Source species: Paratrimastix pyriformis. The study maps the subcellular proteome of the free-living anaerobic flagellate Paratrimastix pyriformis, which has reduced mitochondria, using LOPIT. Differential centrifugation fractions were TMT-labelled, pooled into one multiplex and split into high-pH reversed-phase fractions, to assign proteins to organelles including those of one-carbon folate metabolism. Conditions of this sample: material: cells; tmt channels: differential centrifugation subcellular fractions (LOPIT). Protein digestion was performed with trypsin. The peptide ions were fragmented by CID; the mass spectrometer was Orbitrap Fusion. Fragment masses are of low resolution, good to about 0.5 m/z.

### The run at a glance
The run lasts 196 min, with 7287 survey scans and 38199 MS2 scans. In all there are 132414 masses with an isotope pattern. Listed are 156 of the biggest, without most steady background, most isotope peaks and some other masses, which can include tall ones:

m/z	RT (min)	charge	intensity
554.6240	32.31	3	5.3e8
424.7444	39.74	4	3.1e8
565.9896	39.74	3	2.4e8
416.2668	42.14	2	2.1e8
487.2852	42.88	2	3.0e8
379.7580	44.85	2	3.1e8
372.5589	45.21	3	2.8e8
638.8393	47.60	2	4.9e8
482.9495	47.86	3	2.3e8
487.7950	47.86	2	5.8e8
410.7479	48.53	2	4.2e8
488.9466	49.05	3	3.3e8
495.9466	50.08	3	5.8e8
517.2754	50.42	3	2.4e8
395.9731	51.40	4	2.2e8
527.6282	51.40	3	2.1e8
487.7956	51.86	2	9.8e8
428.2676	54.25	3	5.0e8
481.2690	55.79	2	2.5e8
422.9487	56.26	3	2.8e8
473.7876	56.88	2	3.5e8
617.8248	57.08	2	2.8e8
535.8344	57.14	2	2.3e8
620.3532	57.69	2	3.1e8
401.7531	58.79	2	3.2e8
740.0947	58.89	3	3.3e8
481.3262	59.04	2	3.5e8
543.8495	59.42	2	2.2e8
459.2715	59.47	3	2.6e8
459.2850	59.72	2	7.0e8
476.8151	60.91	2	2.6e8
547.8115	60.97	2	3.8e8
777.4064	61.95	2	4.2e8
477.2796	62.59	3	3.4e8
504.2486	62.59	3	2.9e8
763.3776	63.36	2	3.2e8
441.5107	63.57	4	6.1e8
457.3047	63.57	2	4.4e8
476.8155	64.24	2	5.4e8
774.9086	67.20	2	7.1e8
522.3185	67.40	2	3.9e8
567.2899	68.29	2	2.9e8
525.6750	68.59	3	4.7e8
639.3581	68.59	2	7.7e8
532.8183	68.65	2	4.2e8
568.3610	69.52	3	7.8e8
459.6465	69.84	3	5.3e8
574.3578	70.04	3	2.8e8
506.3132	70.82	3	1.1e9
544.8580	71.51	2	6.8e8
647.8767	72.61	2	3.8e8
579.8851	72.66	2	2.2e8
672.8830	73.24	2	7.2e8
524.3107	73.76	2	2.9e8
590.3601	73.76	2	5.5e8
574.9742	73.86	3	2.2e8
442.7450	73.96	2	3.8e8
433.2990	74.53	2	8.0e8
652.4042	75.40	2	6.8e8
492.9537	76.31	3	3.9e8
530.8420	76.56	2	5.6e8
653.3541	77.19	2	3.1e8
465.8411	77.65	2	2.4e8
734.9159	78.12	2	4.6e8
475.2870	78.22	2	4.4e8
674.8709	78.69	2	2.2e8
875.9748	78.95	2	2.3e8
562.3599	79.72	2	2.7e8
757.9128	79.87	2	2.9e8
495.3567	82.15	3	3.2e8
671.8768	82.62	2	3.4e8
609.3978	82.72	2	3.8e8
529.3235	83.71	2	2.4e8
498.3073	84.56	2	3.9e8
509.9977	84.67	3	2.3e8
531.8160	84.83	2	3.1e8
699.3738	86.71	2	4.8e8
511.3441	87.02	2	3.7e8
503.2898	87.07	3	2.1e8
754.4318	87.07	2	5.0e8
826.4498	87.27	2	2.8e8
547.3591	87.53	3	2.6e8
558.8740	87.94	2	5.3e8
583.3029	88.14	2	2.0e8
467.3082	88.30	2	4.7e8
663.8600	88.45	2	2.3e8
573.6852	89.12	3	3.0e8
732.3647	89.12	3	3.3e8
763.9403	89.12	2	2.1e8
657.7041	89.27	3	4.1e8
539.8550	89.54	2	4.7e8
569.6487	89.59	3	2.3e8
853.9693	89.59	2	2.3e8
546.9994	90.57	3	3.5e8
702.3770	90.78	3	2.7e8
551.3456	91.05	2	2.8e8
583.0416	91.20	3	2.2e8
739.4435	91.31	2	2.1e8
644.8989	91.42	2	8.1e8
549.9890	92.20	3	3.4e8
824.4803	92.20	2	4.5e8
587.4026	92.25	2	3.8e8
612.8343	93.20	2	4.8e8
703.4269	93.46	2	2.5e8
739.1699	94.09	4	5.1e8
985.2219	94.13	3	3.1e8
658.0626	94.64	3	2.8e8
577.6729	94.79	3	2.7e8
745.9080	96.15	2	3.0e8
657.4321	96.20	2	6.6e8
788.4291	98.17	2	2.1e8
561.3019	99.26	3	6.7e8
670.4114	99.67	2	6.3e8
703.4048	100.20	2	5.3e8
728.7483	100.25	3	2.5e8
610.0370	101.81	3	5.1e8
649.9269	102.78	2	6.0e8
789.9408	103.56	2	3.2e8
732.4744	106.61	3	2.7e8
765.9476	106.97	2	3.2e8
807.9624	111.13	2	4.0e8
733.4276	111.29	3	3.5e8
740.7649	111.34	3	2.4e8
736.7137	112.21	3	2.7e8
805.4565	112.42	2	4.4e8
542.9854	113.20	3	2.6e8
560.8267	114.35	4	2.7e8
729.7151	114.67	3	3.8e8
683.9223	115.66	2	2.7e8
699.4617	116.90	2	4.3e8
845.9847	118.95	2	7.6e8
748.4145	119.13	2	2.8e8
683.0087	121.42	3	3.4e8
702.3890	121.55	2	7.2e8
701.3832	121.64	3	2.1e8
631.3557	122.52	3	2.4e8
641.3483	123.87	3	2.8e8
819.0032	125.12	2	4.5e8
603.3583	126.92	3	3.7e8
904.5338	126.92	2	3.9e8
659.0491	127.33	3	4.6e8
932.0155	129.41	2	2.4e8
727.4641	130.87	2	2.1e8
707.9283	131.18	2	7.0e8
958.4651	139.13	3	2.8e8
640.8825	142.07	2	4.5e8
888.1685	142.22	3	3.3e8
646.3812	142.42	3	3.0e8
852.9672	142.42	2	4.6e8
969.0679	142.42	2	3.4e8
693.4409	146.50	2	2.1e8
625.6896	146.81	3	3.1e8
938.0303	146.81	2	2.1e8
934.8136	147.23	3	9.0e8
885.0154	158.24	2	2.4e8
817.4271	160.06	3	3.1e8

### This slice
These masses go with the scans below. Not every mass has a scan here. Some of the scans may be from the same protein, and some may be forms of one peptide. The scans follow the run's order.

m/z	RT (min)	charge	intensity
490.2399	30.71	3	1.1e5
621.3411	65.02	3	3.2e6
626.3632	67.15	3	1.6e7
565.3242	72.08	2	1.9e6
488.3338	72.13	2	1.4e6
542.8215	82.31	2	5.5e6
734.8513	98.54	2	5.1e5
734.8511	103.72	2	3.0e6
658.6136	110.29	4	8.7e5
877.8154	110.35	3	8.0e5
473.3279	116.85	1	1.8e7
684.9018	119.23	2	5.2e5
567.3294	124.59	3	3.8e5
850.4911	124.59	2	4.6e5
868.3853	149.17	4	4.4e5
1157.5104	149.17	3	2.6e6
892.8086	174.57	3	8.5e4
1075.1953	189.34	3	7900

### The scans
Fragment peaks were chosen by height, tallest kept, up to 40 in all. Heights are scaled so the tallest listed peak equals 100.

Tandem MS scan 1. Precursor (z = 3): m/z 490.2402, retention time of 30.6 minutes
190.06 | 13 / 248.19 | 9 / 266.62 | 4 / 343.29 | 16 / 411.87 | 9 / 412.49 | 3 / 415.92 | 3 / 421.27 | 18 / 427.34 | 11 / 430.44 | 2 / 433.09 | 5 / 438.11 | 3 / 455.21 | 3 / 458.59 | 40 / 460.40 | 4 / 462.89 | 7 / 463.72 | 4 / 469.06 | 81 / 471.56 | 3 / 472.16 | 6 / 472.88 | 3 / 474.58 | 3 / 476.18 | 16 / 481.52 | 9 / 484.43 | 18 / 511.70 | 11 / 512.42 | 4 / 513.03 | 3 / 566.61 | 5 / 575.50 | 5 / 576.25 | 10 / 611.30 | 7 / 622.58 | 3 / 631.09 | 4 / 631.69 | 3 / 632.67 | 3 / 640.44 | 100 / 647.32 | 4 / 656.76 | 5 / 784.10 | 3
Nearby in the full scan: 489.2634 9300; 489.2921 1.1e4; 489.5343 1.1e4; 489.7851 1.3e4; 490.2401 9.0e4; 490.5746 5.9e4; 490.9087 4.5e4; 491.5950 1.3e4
Top candidate: unknown

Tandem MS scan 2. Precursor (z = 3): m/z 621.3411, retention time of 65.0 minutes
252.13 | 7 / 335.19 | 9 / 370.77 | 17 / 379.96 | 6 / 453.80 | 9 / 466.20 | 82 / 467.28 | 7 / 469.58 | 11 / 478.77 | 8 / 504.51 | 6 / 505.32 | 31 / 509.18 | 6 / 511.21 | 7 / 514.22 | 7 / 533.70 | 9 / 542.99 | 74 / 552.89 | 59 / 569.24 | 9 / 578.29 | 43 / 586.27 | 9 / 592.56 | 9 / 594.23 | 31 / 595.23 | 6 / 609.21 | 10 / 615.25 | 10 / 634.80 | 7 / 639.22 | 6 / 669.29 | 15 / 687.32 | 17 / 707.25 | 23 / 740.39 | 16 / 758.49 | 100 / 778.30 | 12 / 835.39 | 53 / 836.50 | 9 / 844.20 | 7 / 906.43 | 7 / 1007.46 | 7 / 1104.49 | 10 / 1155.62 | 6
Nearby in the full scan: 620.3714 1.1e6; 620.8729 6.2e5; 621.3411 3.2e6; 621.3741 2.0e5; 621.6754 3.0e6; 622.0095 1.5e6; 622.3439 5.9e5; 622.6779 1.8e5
Top candidate: (tmt)-VDAATAPTAGALQPGHR
Assignment confidence: 99%
Matched peaks:
252.13 | 7 [n/a] / 335.19 | 9 [n/a] / 370.77 | 17 [n/a] / 379.96 | 6 [n/a] / 453.80 | 9 [y9++] / 466.20 | 82 [y4] / 467.28 | 7 [y4 M+1] / 469.58 | 11 [n/a] / 478.77 | 8 [b8++] / 504.51 | 6 [y10++] / 505.32 | 31 [b9-H2O++] / 509.18 | 6 [n/a] / 511.21 | 7 [n/a] / 514.22 | 7 [b9++] / 533.70 | 9 [b10-H2O++] / 542.99 | 74 [b10++] / 552.89 | 59 [y11++] / 569.24 | 9 [b11-H2O++ or b4-NH3] / 578.29 | 43 [b11++] / 586.27 | 9 [b4] / 592.56 | 9 [n/a] / 594.23 | 31 [y5] / 595.23 | 6 [y5 M+1] / 609.21 | 10 [n/a] / 615.25 | 10 [precursor-H2O+++] / 634.80 | 7 [b12++] / 639.22 | 6 [n/a] / 669.29 | 15 [b5-H2O] / 687.32 | 17 [b5] / 707.25 | 23 [y6] / 740.39 | 16 [b6-H2O] / 758.49 | 100 [b6 or y16-H2O++] / 778.30 | 12 [y7] / 835.39 | 53 [y8] / 836.50 | 9 [y8 M+1] / 844.20 | 7 [n/a] / 906.43 | 7 [y9] / 1007.46 | 7 [y10] / 1104.49 | 10 [y11] / 1155.62 | 6 [b11]

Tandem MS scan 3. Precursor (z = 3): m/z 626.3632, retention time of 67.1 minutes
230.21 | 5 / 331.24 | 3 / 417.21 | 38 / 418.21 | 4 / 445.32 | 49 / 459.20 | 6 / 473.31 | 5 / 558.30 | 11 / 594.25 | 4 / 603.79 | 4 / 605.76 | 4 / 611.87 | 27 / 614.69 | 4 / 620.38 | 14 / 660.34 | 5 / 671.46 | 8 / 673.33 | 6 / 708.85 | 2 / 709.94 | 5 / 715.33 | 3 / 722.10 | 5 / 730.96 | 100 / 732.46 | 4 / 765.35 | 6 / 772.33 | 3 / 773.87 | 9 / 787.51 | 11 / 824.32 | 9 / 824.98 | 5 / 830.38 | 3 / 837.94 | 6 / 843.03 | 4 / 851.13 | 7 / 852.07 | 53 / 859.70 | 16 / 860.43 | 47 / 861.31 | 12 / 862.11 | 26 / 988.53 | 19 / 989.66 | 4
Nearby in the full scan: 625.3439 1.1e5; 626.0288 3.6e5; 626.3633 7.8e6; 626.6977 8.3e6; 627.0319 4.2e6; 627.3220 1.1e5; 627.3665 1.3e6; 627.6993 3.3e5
Top candidate: (tmt)-TQVITTDK(tmt)DIER
Assignment confidence: 99%
Matched peaks:
230.21 | 5 [n/a] / 331.24 | 3 [b1] / 417.21 | 38 [y3] / 418.21 | 4 [y3 M+1] / 445.32 | 49 [y5++] / 459.20 | 6 [b2] / 473.31 | 5 [n/a] / 558.30 | 11 [b3] / 594.25 | 4 [n/a] / 603.79 | 4 [y8++] / 605.76 | 4 [n/a] / 611.87 | 27 [n/a] / 614.69 | 4 [n/a] / 620.38 | 14 [precursor-H2O+++] / 660.34 | 5 [y9++] / 671.46 | 8 [b4] / 673.33 | 6 [b8++] / 708.85 | 2 [n/a] / 709.94 | 5 [y10++] / 715.33 | 3 [n/a] / 722.10 | 5 [n/a] / 730.96 | 100 [b9++] / 732.46 | 4 [n/a] / 765.35 | 6 [n/a] / 772.33 | 3 [b5] / 773.87 | 9 [y11++] / 787.51 | 11 [b10++] / 824.32 | 9 [n/a] / 824.98 | 5 [n/a] / 830.38 | 3 [n/a] / 837.94 | 6 [n/a] / 843.03 | 4 [b11-H2O++] / 851.13 | 7 [n/a] / 852.07 | 53 [b11++] / 859.70 | 16 [n/a] / 860.43 | 47 [n/a] / 861.31 | 12 [n/a] / 862.11 | 26 [n/a] / 988.53 | 19 [b7] / 989.66 | 4 [b7 M+1]

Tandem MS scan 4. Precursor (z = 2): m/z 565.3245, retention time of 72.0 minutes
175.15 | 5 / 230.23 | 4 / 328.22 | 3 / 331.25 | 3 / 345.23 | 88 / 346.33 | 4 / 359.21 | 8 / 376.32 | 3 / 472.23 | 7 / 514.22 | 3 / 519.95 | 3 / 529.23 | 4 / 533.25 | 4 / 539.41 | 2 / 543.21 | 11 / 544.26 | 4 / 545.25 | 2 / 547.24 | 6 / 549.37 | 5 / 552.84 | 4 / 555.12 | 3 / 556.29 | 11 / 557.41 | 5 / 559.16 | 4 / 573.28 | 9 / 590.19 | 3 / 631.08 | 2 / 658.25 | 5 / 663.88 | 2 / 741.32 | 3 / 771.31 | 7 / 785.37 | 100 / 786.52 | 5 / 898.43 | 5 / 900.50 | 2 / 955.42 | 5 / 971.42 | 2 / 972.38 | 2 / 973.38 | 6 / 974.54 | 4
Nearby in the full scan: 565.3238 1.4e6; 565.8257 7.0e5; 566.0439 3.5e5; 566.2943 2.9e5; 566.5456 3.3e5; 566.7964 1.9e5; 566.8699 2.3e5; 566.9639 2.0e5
Top candidate: (tmt)-EITPDLGR
Assignment confidence: 99%
Matched peaks:
175.15 | 5 [y1] / 230.23 | 4 [n/a] / 328.22 | 3 [y3-NH3] / 331.25 | 3 [a1] / 345.23 | 88 [y3] / 346.33 | 4 [n/a] / 359.21 | 8 [b1] / 376.32 | 3 [n/a] / 472.23 | 7 [b2] / 514.22 | 3 [n/a] / 519.95 | 3 [n/a] / 529.23 | 4 [n/a] / 533.25 | 4 [n/a] / 539.41 | 2 [n/a] / 543.21 | 11 [n/a] / 544.26 | 4 [n/a] / 545.25 | 2 [n/a] / 547.24 | 6 [n/a] / 549.37 | 5 [n/a] / 552.84 | 4 [n/a] / 555.12 | 3 [n/a] / 556.29 | 11 [precursor-H2O++] / 557.41 | 5 [n/a] / 559.16 | 4 [n/a] / 573.28 | 9 [b3] / 590.19 | 3 [n/a] / 631.08 | 2 [n/a] / 658.25 | 5 [y6] / 663.88 | 2 [n/a] / 741.32 | 3 [n/a] / 771.31 | 7 [y7] / 785.37 | 100 [b5] / 786.52 | 5 [b5 M+1] / 898.43 | 5 [b6] / 900.50 | 2 [n/a] / 955.42 | 5 [b7] / 971.42 | 2 [n/a] / 972.38 | 2 [n/a] / 973.38 | 6 [n/a] / 974.54 | 4 [n/a]

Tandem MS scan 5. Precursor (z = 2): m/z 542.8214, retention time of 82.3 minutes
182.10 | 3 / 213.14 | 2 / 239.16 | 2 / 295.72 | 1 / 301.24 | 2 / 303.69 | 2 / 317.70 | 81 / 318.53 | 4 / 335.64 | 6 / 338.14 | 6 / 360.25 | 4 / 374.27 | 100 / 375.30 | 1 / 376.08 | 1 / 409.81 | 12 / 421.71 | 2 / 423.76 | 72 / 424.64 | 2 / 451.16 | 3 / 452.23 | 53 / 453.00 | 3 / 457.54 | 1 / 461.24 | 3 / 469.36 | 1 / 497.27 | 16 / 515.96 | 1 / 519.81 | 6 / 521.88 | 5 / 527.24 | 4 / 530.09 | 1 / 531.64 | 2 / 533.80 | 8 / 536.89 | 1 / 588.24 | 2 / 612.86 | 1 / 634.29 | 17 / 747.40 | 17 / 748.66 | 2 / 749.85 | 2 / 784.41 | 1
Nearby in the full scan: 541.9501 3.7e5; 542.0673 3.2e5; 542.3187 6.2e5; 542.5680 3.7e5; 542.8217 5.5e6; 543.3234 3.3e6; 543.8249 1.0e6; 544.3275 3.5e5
Top candidate: (tmt)-APVHIVGY
Assignment confidence: 99%
Matched peaks:
182.10 | 3 [y1] / 213.14 | 2 [n/a] / 239.16 | 2 [y2] / 295.72 | 1 [n/a] / 301.24 | 2 [n/a] / 303.69 | 2 [n/a] / 317.70 | 81 [b4++] / 318.53 | 4 [n/a] / 335.64 | 6 [n/a] / 338.14 | 6 [y3] / 360.25 | 4 [n/a] / 374.27 | 100 [b5++] / 375.30 | 1 [n/a] / 376.08 | 1 [n/a] / 409.81 | 12 [n/a] / 421.71 | 2 [n/a] / 423.76 | 72 [b6++] / 424.64 | 2 [n/a] / 451.16 | 3 [y4] / 452.23 | 53 [b7++] / 453.00 | 3 [n/a] / 457.54 | 1 [n/a] / 461.24 | 3 [n/a] / 469.36 | 1 [n/a] / 497.27 | 16 [b3] / 515.96 | 1 [n/a] / 519.81 | 6 [n/a] / 521.88 | 5 [n/a] / 527.24 | 4 [n/a] / 530.09 | 1 [n/a] / 531.64 | 2 [n/a] / 533.80 | 8 [precursor-H2O++] / 536.89 | 1 [n/a] / 588.24 | 2 [y5] / 612.86 | 1 [n/a] / 634.29 | 17 [b4] / 747.40 | 17 [b5] / 748.66 | 2 [n/a] / 749.85 | 2 [n/a] / 784.41 | 1 [n/a]

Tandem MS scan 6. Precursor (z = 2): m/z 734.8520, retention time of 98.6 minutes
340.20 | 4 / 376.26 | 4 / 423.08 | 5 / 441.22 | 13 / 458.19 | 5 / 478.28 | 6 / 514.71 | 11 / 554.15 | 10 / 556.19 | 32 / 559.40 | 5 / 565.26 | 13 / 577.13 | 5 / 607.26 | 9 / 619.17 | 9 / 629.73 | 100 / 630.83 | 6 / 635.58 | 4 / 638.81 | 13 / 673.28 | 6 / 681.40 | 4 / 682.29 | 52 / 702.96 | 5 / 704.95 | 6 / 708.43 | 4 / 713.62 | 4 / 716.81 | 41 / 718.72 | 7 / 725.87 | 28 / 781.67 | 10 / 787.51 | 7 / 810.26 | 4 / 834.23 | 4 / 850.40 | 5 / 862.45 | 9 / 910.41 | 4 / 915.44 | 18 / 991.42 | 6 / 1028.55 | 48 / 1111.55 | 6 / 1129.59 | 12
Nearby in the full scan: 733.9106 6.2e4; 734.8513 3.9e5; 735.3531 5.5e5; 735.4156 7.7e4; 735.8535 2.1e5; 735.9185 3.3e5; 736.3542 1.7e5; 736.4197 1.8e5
Top candidate: (tmt)-N(deam)NC(cam)PAGAITFSS
Assignment confidence: 60%
Lower-ranked matches: (tmt)-NN(deam)C(cam)PAGAITFSS (40%)
Matched peaks, taking the likeliest candidate:
340.20 | 4 [y3] / 376.26 | 4 [n/a] / 423.08 | 5 [n/a] / 441.22 | 13 [y4 or b2-H2O] / 458.19 | 5 [n/a] / 478.28 | 6 [n/a] / 514.71 | 11 [n/a] / 554.15 | 10 [y5] / 556.19 | 32 [n/a] / 559.40 | 5 [n/a] / 565.26 | 13 [n/a] / 577.13 | 5 [n/a] / 607.26 | 9 [y6-H2O] / 619.17 | 9 [b3] / 629.73 | 100 [n/a] / 630.83 | 6 [n/a] / 635.58 | 4 [n/a] / 638.81 | 13 [n/a] / 673.28 | 6 [n/a] / 681.40 | 4 [n/a] / 682.29 | 52 [y7] / 702.96 | 5 [n/a] / 704.95 | 6 [n/a] / 708.43 | 4 [n/a] / 713.62 | 4 [n/a] / 716.81 | 41 [n/a] / 718.72 | 7 [n/a] / 725.87 | 28 [precursor-H2O++] / 781.67 | 10 [n/a] / 787.51 | 7 [b5] / 810.26 | 4 [n/a] / 834.23 | 4 [n/a] / 850.40 | 5 [y9] / 862.45 | 9 [n/a] / 910.41 | 4 [n/a] / 915.44 | 18 [b7] / 991.42 | 6 [n/a] / 1028.55 | 48 [b8] / 1111.55 | 6 [b9-H2O] / 1129.59 | 12 [b9]

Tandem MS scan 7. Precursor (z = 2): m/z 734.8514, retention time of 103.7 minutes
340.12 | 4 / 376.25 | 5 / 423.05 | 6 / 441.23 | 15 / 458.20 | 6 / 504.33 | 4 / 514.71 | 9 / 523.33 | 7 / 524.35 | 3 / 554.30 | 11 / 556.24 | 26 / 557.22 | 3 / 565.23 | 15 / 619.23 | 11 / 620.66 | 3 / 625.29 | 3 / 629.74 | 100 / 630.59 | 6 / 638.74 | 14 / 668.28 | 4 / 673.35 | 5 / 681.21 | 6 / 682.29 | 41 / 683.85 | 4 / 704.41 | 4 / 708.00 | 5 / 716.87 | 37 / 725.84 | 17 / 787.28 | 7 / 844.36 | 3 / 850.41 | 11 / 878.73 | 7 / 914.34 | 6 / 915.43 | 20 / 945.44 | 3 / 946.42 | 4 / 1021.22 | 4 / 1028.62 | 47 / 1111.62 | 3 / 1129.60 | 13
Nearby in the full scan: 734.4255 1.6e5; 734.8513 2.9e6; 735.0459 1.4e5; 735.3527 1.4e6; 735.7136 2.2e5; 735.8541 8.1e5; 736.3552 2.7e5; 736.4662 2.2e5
Top candidate: (tmt)-N(deam)NC(cam)PAGAITFSS
Assignment confidence: 60%
Lower-ranked matches: (tmt)-NN(deam)C(cam)PAGAITFSS (40%)
Matched peaks, taking the likeliest candidate:
340.12 | 4 [y3] / 376.25 | 5 [n/a] / 423.05 | 6 [n/a] / 441.23 | 15 [y4 or b2-H2O] / 458.20 | 6 [n/a] / 504.33 | 4 [n/a] / 514.71 | 9 [n/a] / 523.33 | 7 [n/a] / 524.35 | 3 [n/a] / 554.30 | 11 [y5] / 556.24 | 26 [n/a] / 557.22 | 3 [n/a] / 565.23 | 15 [n/a] / 619.23 | 11 [b3] / 620.66 | 3 [n/a] / 625.29 | 3 [y6] / 629.74 | 100 [n/a] / 630.59 | 6 [n/a] / 638.74 | 14 [n/a] / 668.28 | 4 [n/a] / 673.35 | 5 [n/a] / 681.21 | 6 [n/a] / 682.29 | 41 [y7] / 683.85 | 4 [n/a] / 704.41 | 4 [n/a] / 708.00 | 5 [n/a] / 716.87 | 37 [n/a] / 725.84 | 17 [precursor-H2O++] / 787.28 | 7 [b5] / 844.36 | 3 [b6] / 850.41 | 11 [y9] / 878.73 | 7 [n/a] / 914.34 | 6 [n/a] / 915.43 | 20 [b7] / 945.44 | 3 [n/a] / 946.42 | 4 [n/a] / 1021.22 | 4 [n/a] / 1028.62 | 47 [b8] / 1111.62 | 3 [b9-H2O] / 1129.60 | 13 [b9]

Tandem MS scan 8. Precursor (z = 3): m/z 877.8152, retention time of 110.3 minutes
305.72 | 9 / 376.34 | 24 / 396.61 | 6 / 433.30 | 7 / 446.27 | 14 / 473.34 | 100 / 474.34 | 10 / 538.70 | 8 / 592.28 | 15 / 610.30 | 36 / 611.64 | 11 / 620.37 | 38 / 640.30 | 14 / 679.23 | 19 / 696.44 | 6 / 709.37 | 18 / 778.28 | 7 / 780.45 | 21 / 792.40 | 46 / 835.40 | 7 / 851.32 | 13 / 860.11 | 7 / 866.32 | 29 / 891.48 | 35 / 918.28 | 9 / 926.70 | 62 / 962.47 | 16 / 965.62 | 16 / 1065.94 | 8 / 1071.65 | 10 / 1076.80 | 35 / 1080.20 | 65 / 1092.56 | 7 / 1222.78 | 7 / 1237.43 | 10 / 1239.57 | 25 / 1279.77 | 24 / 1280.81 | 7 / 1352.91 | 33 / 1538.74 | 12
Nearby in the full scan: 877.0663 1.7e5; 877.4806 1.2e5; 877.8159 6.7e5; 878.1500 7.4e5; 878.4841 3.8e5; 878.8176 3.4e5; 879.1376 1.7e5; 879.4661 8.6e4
Top candidate: (tmt)-SFGSAIVANYLGEQNAAVHPK(tmt)
Assignment confidence: 99%
Matched peaks:
305.72 | 9 [y3++] / 376.34 | 24 [y1] / 396.61 | 6 [b6++] / 433.30 | 7 [n/a] / 446.27 | 14 [b2-H2O or b7++] / 473.34 | 100 [y2] / 474.34 | 10 [y2 M+1] / 538.70 | 8 [n/a] / 592.28 | 15 [y3-H2O] / 610.30 | 36 [y3] / 611.64 | 11 [n/a] / 620.37 | 38 [b10++] / 640.30 | 14 [y10++] / 679.23 | 19 [b5] / 696.44 | 6 [b12-H2O++] / 709.37 | 18 [y4] / 778.28 | 7 [y12++] / 780.45 | 21 [y5] / 792.40 | 46 [b6] / 835.40 | 7 [y13++] / 851.32 | 13 [y6] / 860.11 | 7 [n/a] / 866.32 | 29 [n/a] / 891.48 | 35 [b7] / 918.28 | 9 [n/a] / 926.70 | 62 [b16++] / 962.47 | 16 [b8] / 965.62 | 16 [y7] / 1065.94 | 8 [n/a] / 1071.65 | 10 [n/a] / 1076.80 | 35 [b9] / 1080.20 | 65 [b19++] / 1092.56 | 7 [n/a] / 1222.78 | 7 [y9] / 1237.43 | 10 [n/a] / 1239.57 | 25 [b10] / 1279.77 | 24 [y10] / 1280.81 | 7 [y10 M+1] / 1352.91 | 33 [b11] / 1538.74 | 12 [b13]

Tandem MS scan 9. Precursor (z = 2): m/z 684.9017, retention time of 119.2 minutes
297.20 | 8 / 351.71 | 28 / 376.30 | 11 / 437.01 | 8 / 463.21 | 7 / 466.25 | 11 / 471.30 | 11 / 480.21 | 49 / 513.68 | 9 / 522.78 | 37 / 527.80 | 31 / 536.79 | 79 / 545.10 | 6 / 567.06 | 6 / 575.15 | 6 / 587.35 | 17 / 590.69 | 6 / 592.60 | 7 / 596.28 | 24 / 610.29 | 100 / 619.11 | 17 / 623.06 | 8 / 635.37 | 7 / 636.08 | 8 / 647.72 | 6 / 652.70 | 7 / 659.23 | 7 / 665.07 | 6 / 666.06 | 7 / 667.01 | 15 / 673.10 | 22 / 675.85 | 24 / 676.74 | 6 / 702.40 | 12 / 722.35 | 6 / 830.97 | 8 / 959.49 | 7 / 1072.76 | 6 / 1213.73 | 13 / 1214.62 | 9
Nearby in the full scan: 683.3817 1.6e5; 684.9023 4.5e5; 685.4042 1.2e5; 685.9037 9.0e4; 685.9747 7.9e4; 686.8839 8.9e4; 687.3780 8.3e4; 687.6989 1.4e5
Top candidate: none found

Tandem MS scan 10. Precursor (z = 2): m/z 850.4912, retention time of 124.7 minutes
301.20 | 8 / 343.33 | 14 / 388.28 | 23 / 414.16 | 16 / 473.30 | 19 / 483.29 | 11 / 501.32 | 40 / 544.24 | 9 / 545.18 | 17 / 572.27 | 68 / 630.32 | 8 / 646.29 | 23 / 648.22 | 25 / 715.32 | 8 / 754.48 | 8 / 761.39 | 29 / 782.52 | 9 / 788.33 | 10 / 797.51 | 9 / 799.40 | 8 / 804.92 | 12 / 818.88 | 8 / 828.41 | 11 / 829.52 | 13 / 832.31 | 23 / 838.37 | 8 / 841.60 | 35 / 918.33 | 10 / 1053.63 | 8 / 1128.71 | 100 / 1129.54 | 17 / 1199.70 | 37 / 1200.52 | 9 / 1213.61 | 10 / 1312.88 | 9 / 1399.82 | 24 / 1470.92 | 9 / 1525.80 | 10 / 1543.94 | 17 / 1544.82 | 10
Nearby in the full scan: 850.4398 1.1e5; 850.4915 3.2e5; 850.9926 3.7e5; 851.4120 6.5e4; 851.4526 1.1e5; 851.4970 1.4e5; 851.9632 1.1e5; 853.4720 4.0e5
Top candidate: (tmt)-ASLAPLSALC(cam)AQLR
Assignment confidence: 99%
Matched peaks:
301.20 | 8 [b1] / 343.33 | 14 [n/a] / 388.28 | 23 [b2] / 414.16 | 16 [n/a] / 473.30 | 19 [a3] / 483.29 | 11 [b3-H2O] / 501.32 | 40 [b3] / 544.24 | 9 [a4] / 545.18 | 17 [n/a] / 572.27 | 68 [b4] / 630.32 | 8 [y5-NH3] / 646.29 | 23 [n/a] / 648.22 | 25 [n/a] / 715.32 | 8 [n/a] / 754.48 | 8 [a6] / 761.39 | 29 [n/a] / 782.52 | 9 [b6] / 788.33 | 10 [n/a] / 797.51 | 9 [n/a] / 799.40 | 8 [n/a] / 804.92 | 12 [n/a] / 818.88 | 8 [n/a] / 828.41 | 11 [n/a] / 829.52 | 13 [n/a] / 832.31 | 23 [n/a] / 838.37 | 8 [n/a] / 841.60 | 35 [precursor-H2O++] / 918.33 | 10 [y8] / 1053.63 | 8 [b9] / 1128.71 | 100 [y10] / 1129.54 | 17 [y10 M+1] / 1199.70 | 37 [y11] / 1200.52 | 9 [y11 M+1] / 1213.61 | 10 [b10] / 1312.88 | 9 [y12] / 1399.82 | 24 [y13] / 1470.92 | 9 [n/a] / 1525.80 | 10 [b13] / 1543.94 | 17 [n/a] / 1544.82 | 10 [n/a]

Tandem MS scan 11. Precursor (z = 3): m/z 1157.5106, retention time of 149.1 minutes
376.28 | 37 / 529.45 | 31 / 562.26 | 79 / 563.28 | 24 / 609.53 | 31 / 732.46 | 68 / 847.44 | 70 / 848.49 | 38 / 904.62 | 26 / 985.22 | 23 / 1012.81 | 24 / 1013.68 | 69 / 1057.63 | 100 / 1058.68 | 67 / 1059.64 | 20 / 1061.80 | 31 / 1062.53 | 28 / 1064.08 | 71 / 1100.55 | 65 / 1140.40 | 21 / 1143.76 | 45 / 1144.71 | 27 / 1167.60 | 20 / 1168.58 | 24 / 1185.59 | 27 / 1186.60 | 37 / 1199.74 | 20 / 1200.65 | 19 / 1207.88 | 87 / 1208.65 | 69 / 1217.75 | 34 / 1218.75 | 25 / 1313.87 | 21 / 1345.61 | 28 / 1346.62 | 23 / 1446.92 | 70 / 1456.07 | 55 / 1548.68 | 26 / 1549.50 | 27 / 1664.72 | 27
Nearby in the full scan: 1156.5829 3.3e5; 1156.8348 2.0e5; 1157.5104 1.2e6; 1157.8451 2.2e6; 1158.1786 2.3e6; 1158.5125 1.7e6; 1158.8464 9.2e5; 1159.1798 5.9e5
Top candidate: (ac)-MDFPHVDTSLC(cam)TGC(cam)GTC(cam)ASNC(cam)PIDGLWK(tmt)
Assignment confidence: 90%
Matched peaks:
376.28 | 37 [y1] / 529.45 | 31 [y7++] / 562.26 | 79 [y2] / 563.28 | 24 [y2 M+1] / 609.53 | 31 [y8++] / 732.46 | 68 [y4] / 847.44 | 70 [y5] / 848.49 | 38 [y5 M+1] / 904.62 | 26 [y14++] / 985.22 | 23 [n/a] / 1012.81 | 24 [y25+++ or y16++] / 1013.68 | 69 [n/a] / 1057.63 | 100 [y7] / 1058.68 | 67 [y7 M+1] / 1059.64 | 20 [n/a] / 1061.80 | 31 [n/a] / 1062.53 | 28 [n/a] / 1064.08 | 71 [n/a] / 1100.55 | 65 [n/a] / 1140.40 | 21 [n/a] / 1143.76 | 45 [y18++] / 1144.71 | 27 [n/a] / 1167.60 | 20 [b10-H2O] / 1168.58 | 24 [n/a] / 1185.59 | 27 [b10] / 1186.60 | 37 [n/a] / 1199.74 | 20 [n/a] / 1200.65 | 19 [n/a] / 1207.88 | 87 [b21++] / 1208.65 | 69 [n/a] / 1217.75 | 34 [y8] / 1218.75 | 25 [y8 M+1] / 1313.87 | 21 [n/a] / 1345.61 | 28 [b11] / 1346.62 | 23 [b11 M+1] / 1446.92 | 70 [n/a] / 1456.07 | 55 [n/a] / 1548.68 | 26 [n/a] / 1549.50 | 27 [n/a] / 1664.72 | 27 [n/a]

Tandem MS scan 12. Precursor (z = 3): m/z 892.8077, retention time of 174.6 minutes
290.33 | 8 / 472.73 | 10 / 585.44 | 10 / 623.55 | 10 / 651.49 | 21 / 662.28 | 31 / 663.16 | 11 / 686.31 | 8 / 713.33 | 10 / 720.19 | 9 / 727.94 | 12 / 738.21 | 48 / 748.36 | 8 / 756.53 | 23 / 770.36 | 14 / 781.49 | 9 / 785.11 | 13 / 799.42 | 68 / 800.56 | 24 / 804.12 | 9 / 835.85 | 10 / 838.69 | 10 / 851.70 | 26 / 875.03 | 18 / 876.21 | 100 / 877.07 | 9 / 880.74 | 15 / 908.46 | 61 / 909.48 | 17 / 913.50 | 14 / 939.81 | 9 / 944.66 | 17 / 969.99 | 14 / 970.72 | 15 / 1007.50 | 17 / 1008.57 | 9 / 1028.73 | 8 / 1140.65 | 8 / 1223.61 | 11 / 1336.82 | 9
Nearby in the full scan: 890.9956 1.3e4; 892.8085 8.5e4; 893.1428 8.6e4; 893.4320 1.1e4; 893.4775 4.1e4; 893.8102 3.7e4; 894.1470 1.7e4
Top candidate: (tmt)-ELITIPDGSSVLGGTVGLDWFDR
Assignment confidence: 90%
Matched peaks:
290.33 | 8 [y2] / 472.73 | 10 [n/a] / 585.44 | 10 [b3] / 623.55 | 10 [y4] / 651.49 | 21 [n/a] / 662.28 | 31 [b11-H2O++] / 663.16 | 11 [n/a] / 686.31 | 8 [b4] / 713.33 | 10 [n/a] / 720.19 | 9 [n/a] / 727.94 | 12 [b12++] / 738.21 | 48 [y5] / 748.36 | 8 [n/a] / 756.53 | 23 [b13++] / 770.36 | 14 [n/a] / 781.49 | 9 [b5-H2O] / 785.11 | 13 [b14++] / 799.42 | 68 [b5] / 800.56 | 24 [b5 M+1] / 804.12 | 9 [n/a] / 835.85 | 10 [b15++] / 838.69 | 10 [n/a] / 851.70 | 26 [n/a] / 875.03 | 18 [n/a] / 876.21 | 100 [b16-H2O++] / 877.07 | 9 [n/a] / 880.74 | 15 [n/a] / 908.46 | 61 [y7] / 909.48 | 17 [y7 M+1] / 913.50 | 14 [b17++] / 939.81 | 9 [y18++] / 944.66 | 17 [n/a] / 969.99 | 14 [b18++] / 970.72 | 15 [n/a] / 1007.50 | 17 [y8] / 1008.57 | 9 [y8 M+1] / 1028.73 | 8 [n/a] / 1140.65 | 8 [n/a] / 1223.61 | 11 [n/a] / 1336.82 | 9 [n/a]

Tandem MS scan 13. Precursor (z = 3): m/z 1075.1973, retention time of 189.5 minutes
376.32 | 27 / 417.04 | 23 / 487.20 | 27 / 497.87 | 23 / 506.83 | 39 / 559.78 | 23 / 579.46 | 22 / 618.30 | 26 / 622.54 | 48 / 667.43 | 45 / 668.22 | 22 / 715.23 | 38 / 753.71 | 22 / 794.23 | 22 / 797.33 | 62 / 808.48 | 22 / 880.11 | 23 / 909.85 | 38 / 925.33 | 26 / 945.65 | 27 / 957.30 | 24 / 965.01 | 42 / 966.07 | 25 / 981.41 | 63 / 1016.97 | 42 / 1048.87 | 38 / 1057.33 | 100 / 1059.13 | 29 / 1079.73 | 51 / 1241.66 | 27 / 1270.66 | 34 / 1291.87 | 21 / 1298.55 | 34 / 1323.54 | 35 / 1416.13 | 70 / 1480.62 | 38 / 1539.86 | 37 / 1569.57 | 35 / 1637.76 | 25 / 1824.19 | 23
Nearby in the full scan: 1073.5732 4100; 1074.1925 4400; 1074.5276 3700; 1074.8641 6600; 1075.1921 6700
Top candidate: unidentified

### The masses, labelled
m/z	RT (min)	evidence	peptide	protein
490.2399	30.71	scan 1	unknown	-
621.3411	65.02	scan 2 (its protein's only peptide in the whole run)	(tmt)-VDAATAPTAGALQPGHR	Fibronectin type-III domain-containing protein (A0ABQ8U8D3) (rests on one peptide)
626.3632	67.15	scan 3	(tmt)-TQVITTDK(tmt)DIER	AB-hydrolase YheT (A0ABQ8UM90)
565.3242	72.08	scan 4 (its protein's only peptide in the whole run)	(tmt)-EITPDLGR	Leucine-rich melanocyte differentiation-associated protein (A0ABQ8UCP9) (rests on one peptide)
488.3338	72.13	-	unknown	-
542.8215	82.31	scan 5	(tmt)-APVHIVGY	AB-hydrolase YheT (A0ABQ8UM90)
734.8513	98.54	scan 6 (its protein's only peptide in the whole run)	(tmt)-N(deam)NC(cam)PAGAITFSS (site uncertain)	4Fe4S ferredoxin (A0ABQ8UHF8) (rests on one peptide)
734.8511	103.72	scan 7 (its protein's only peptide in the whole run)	(tmt)-N(deam)NC(cam)PAGAITFSS (site uncertain)	4Fe4S ferredoxin (A0ABQ8UHF8) (rests on one peptide)
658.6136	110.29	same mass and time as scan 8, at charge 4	(tmt)-SFGSAIVANYLGEQNAAVHPK(tmt)	AB-hydrolase YheT (A0ABQ8UM90)
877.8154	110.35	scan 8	(tmt)-SFGSAIVANYLGEQNAAVHPK(tmt)	AB-hydrolase YheT (A0ABQ8UM90)
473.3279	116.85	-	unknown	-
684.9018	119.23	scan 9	unknown	-
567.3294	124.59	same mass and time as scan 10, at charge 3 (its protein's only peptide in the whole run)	(tmt)-ASLAPLSALC(cam)AQLR	Uncharacterized protein (A0ABQ8UPE0) (rests on one peptide)
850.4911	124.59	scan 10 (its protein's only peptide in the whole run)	(tmt)-ASLAPLSALC(cam)AQLR	Uncharacterized protein (A0ABQ8UPE0) (rests on one peptide)
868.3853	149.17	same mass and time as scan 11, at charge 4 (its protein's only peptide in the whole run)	(ac)-MDFPHVDTSLC(cam)TGC(cam)GTC(cam)ASNC(cam)PIDGLWK(tmt)	4Fe4S ferredoxin (A0ABQ8UHF8) (rests on one peptide)
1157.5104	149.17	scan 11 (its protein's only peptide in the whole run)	(ac)-MDFPHVDTSLC(cam)TGC(cam)GTC(cam)ASNC(cam)PIDGLWK(tmt)	4Fe4S ferredoxin (A0ABQ8UHF8) (rests on one peptide)
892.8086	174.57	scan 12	(tmt)-ELITIPDGSSVLGGTVGLDWFDR	AB-hydrolase YheT (A0ABQ8UM90)
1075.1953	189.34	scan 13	unknown	-

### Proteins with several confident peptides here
- Scans 3, 5, 8 and 12: 4 peptides of AB-hydrolase YheT (PAPYR_4699, A0ABQ8UM90). These scans cover residues 31-42, 84-106 and 194-222 of its 391 residues.
- Scans 6, 7 and 11: 2 peptides of 4Fe4S ferredoxin (PAPYR_13543, A0ABQ8UHF8). These scans cover residues 1-28 and 52-63 of its 63 residues.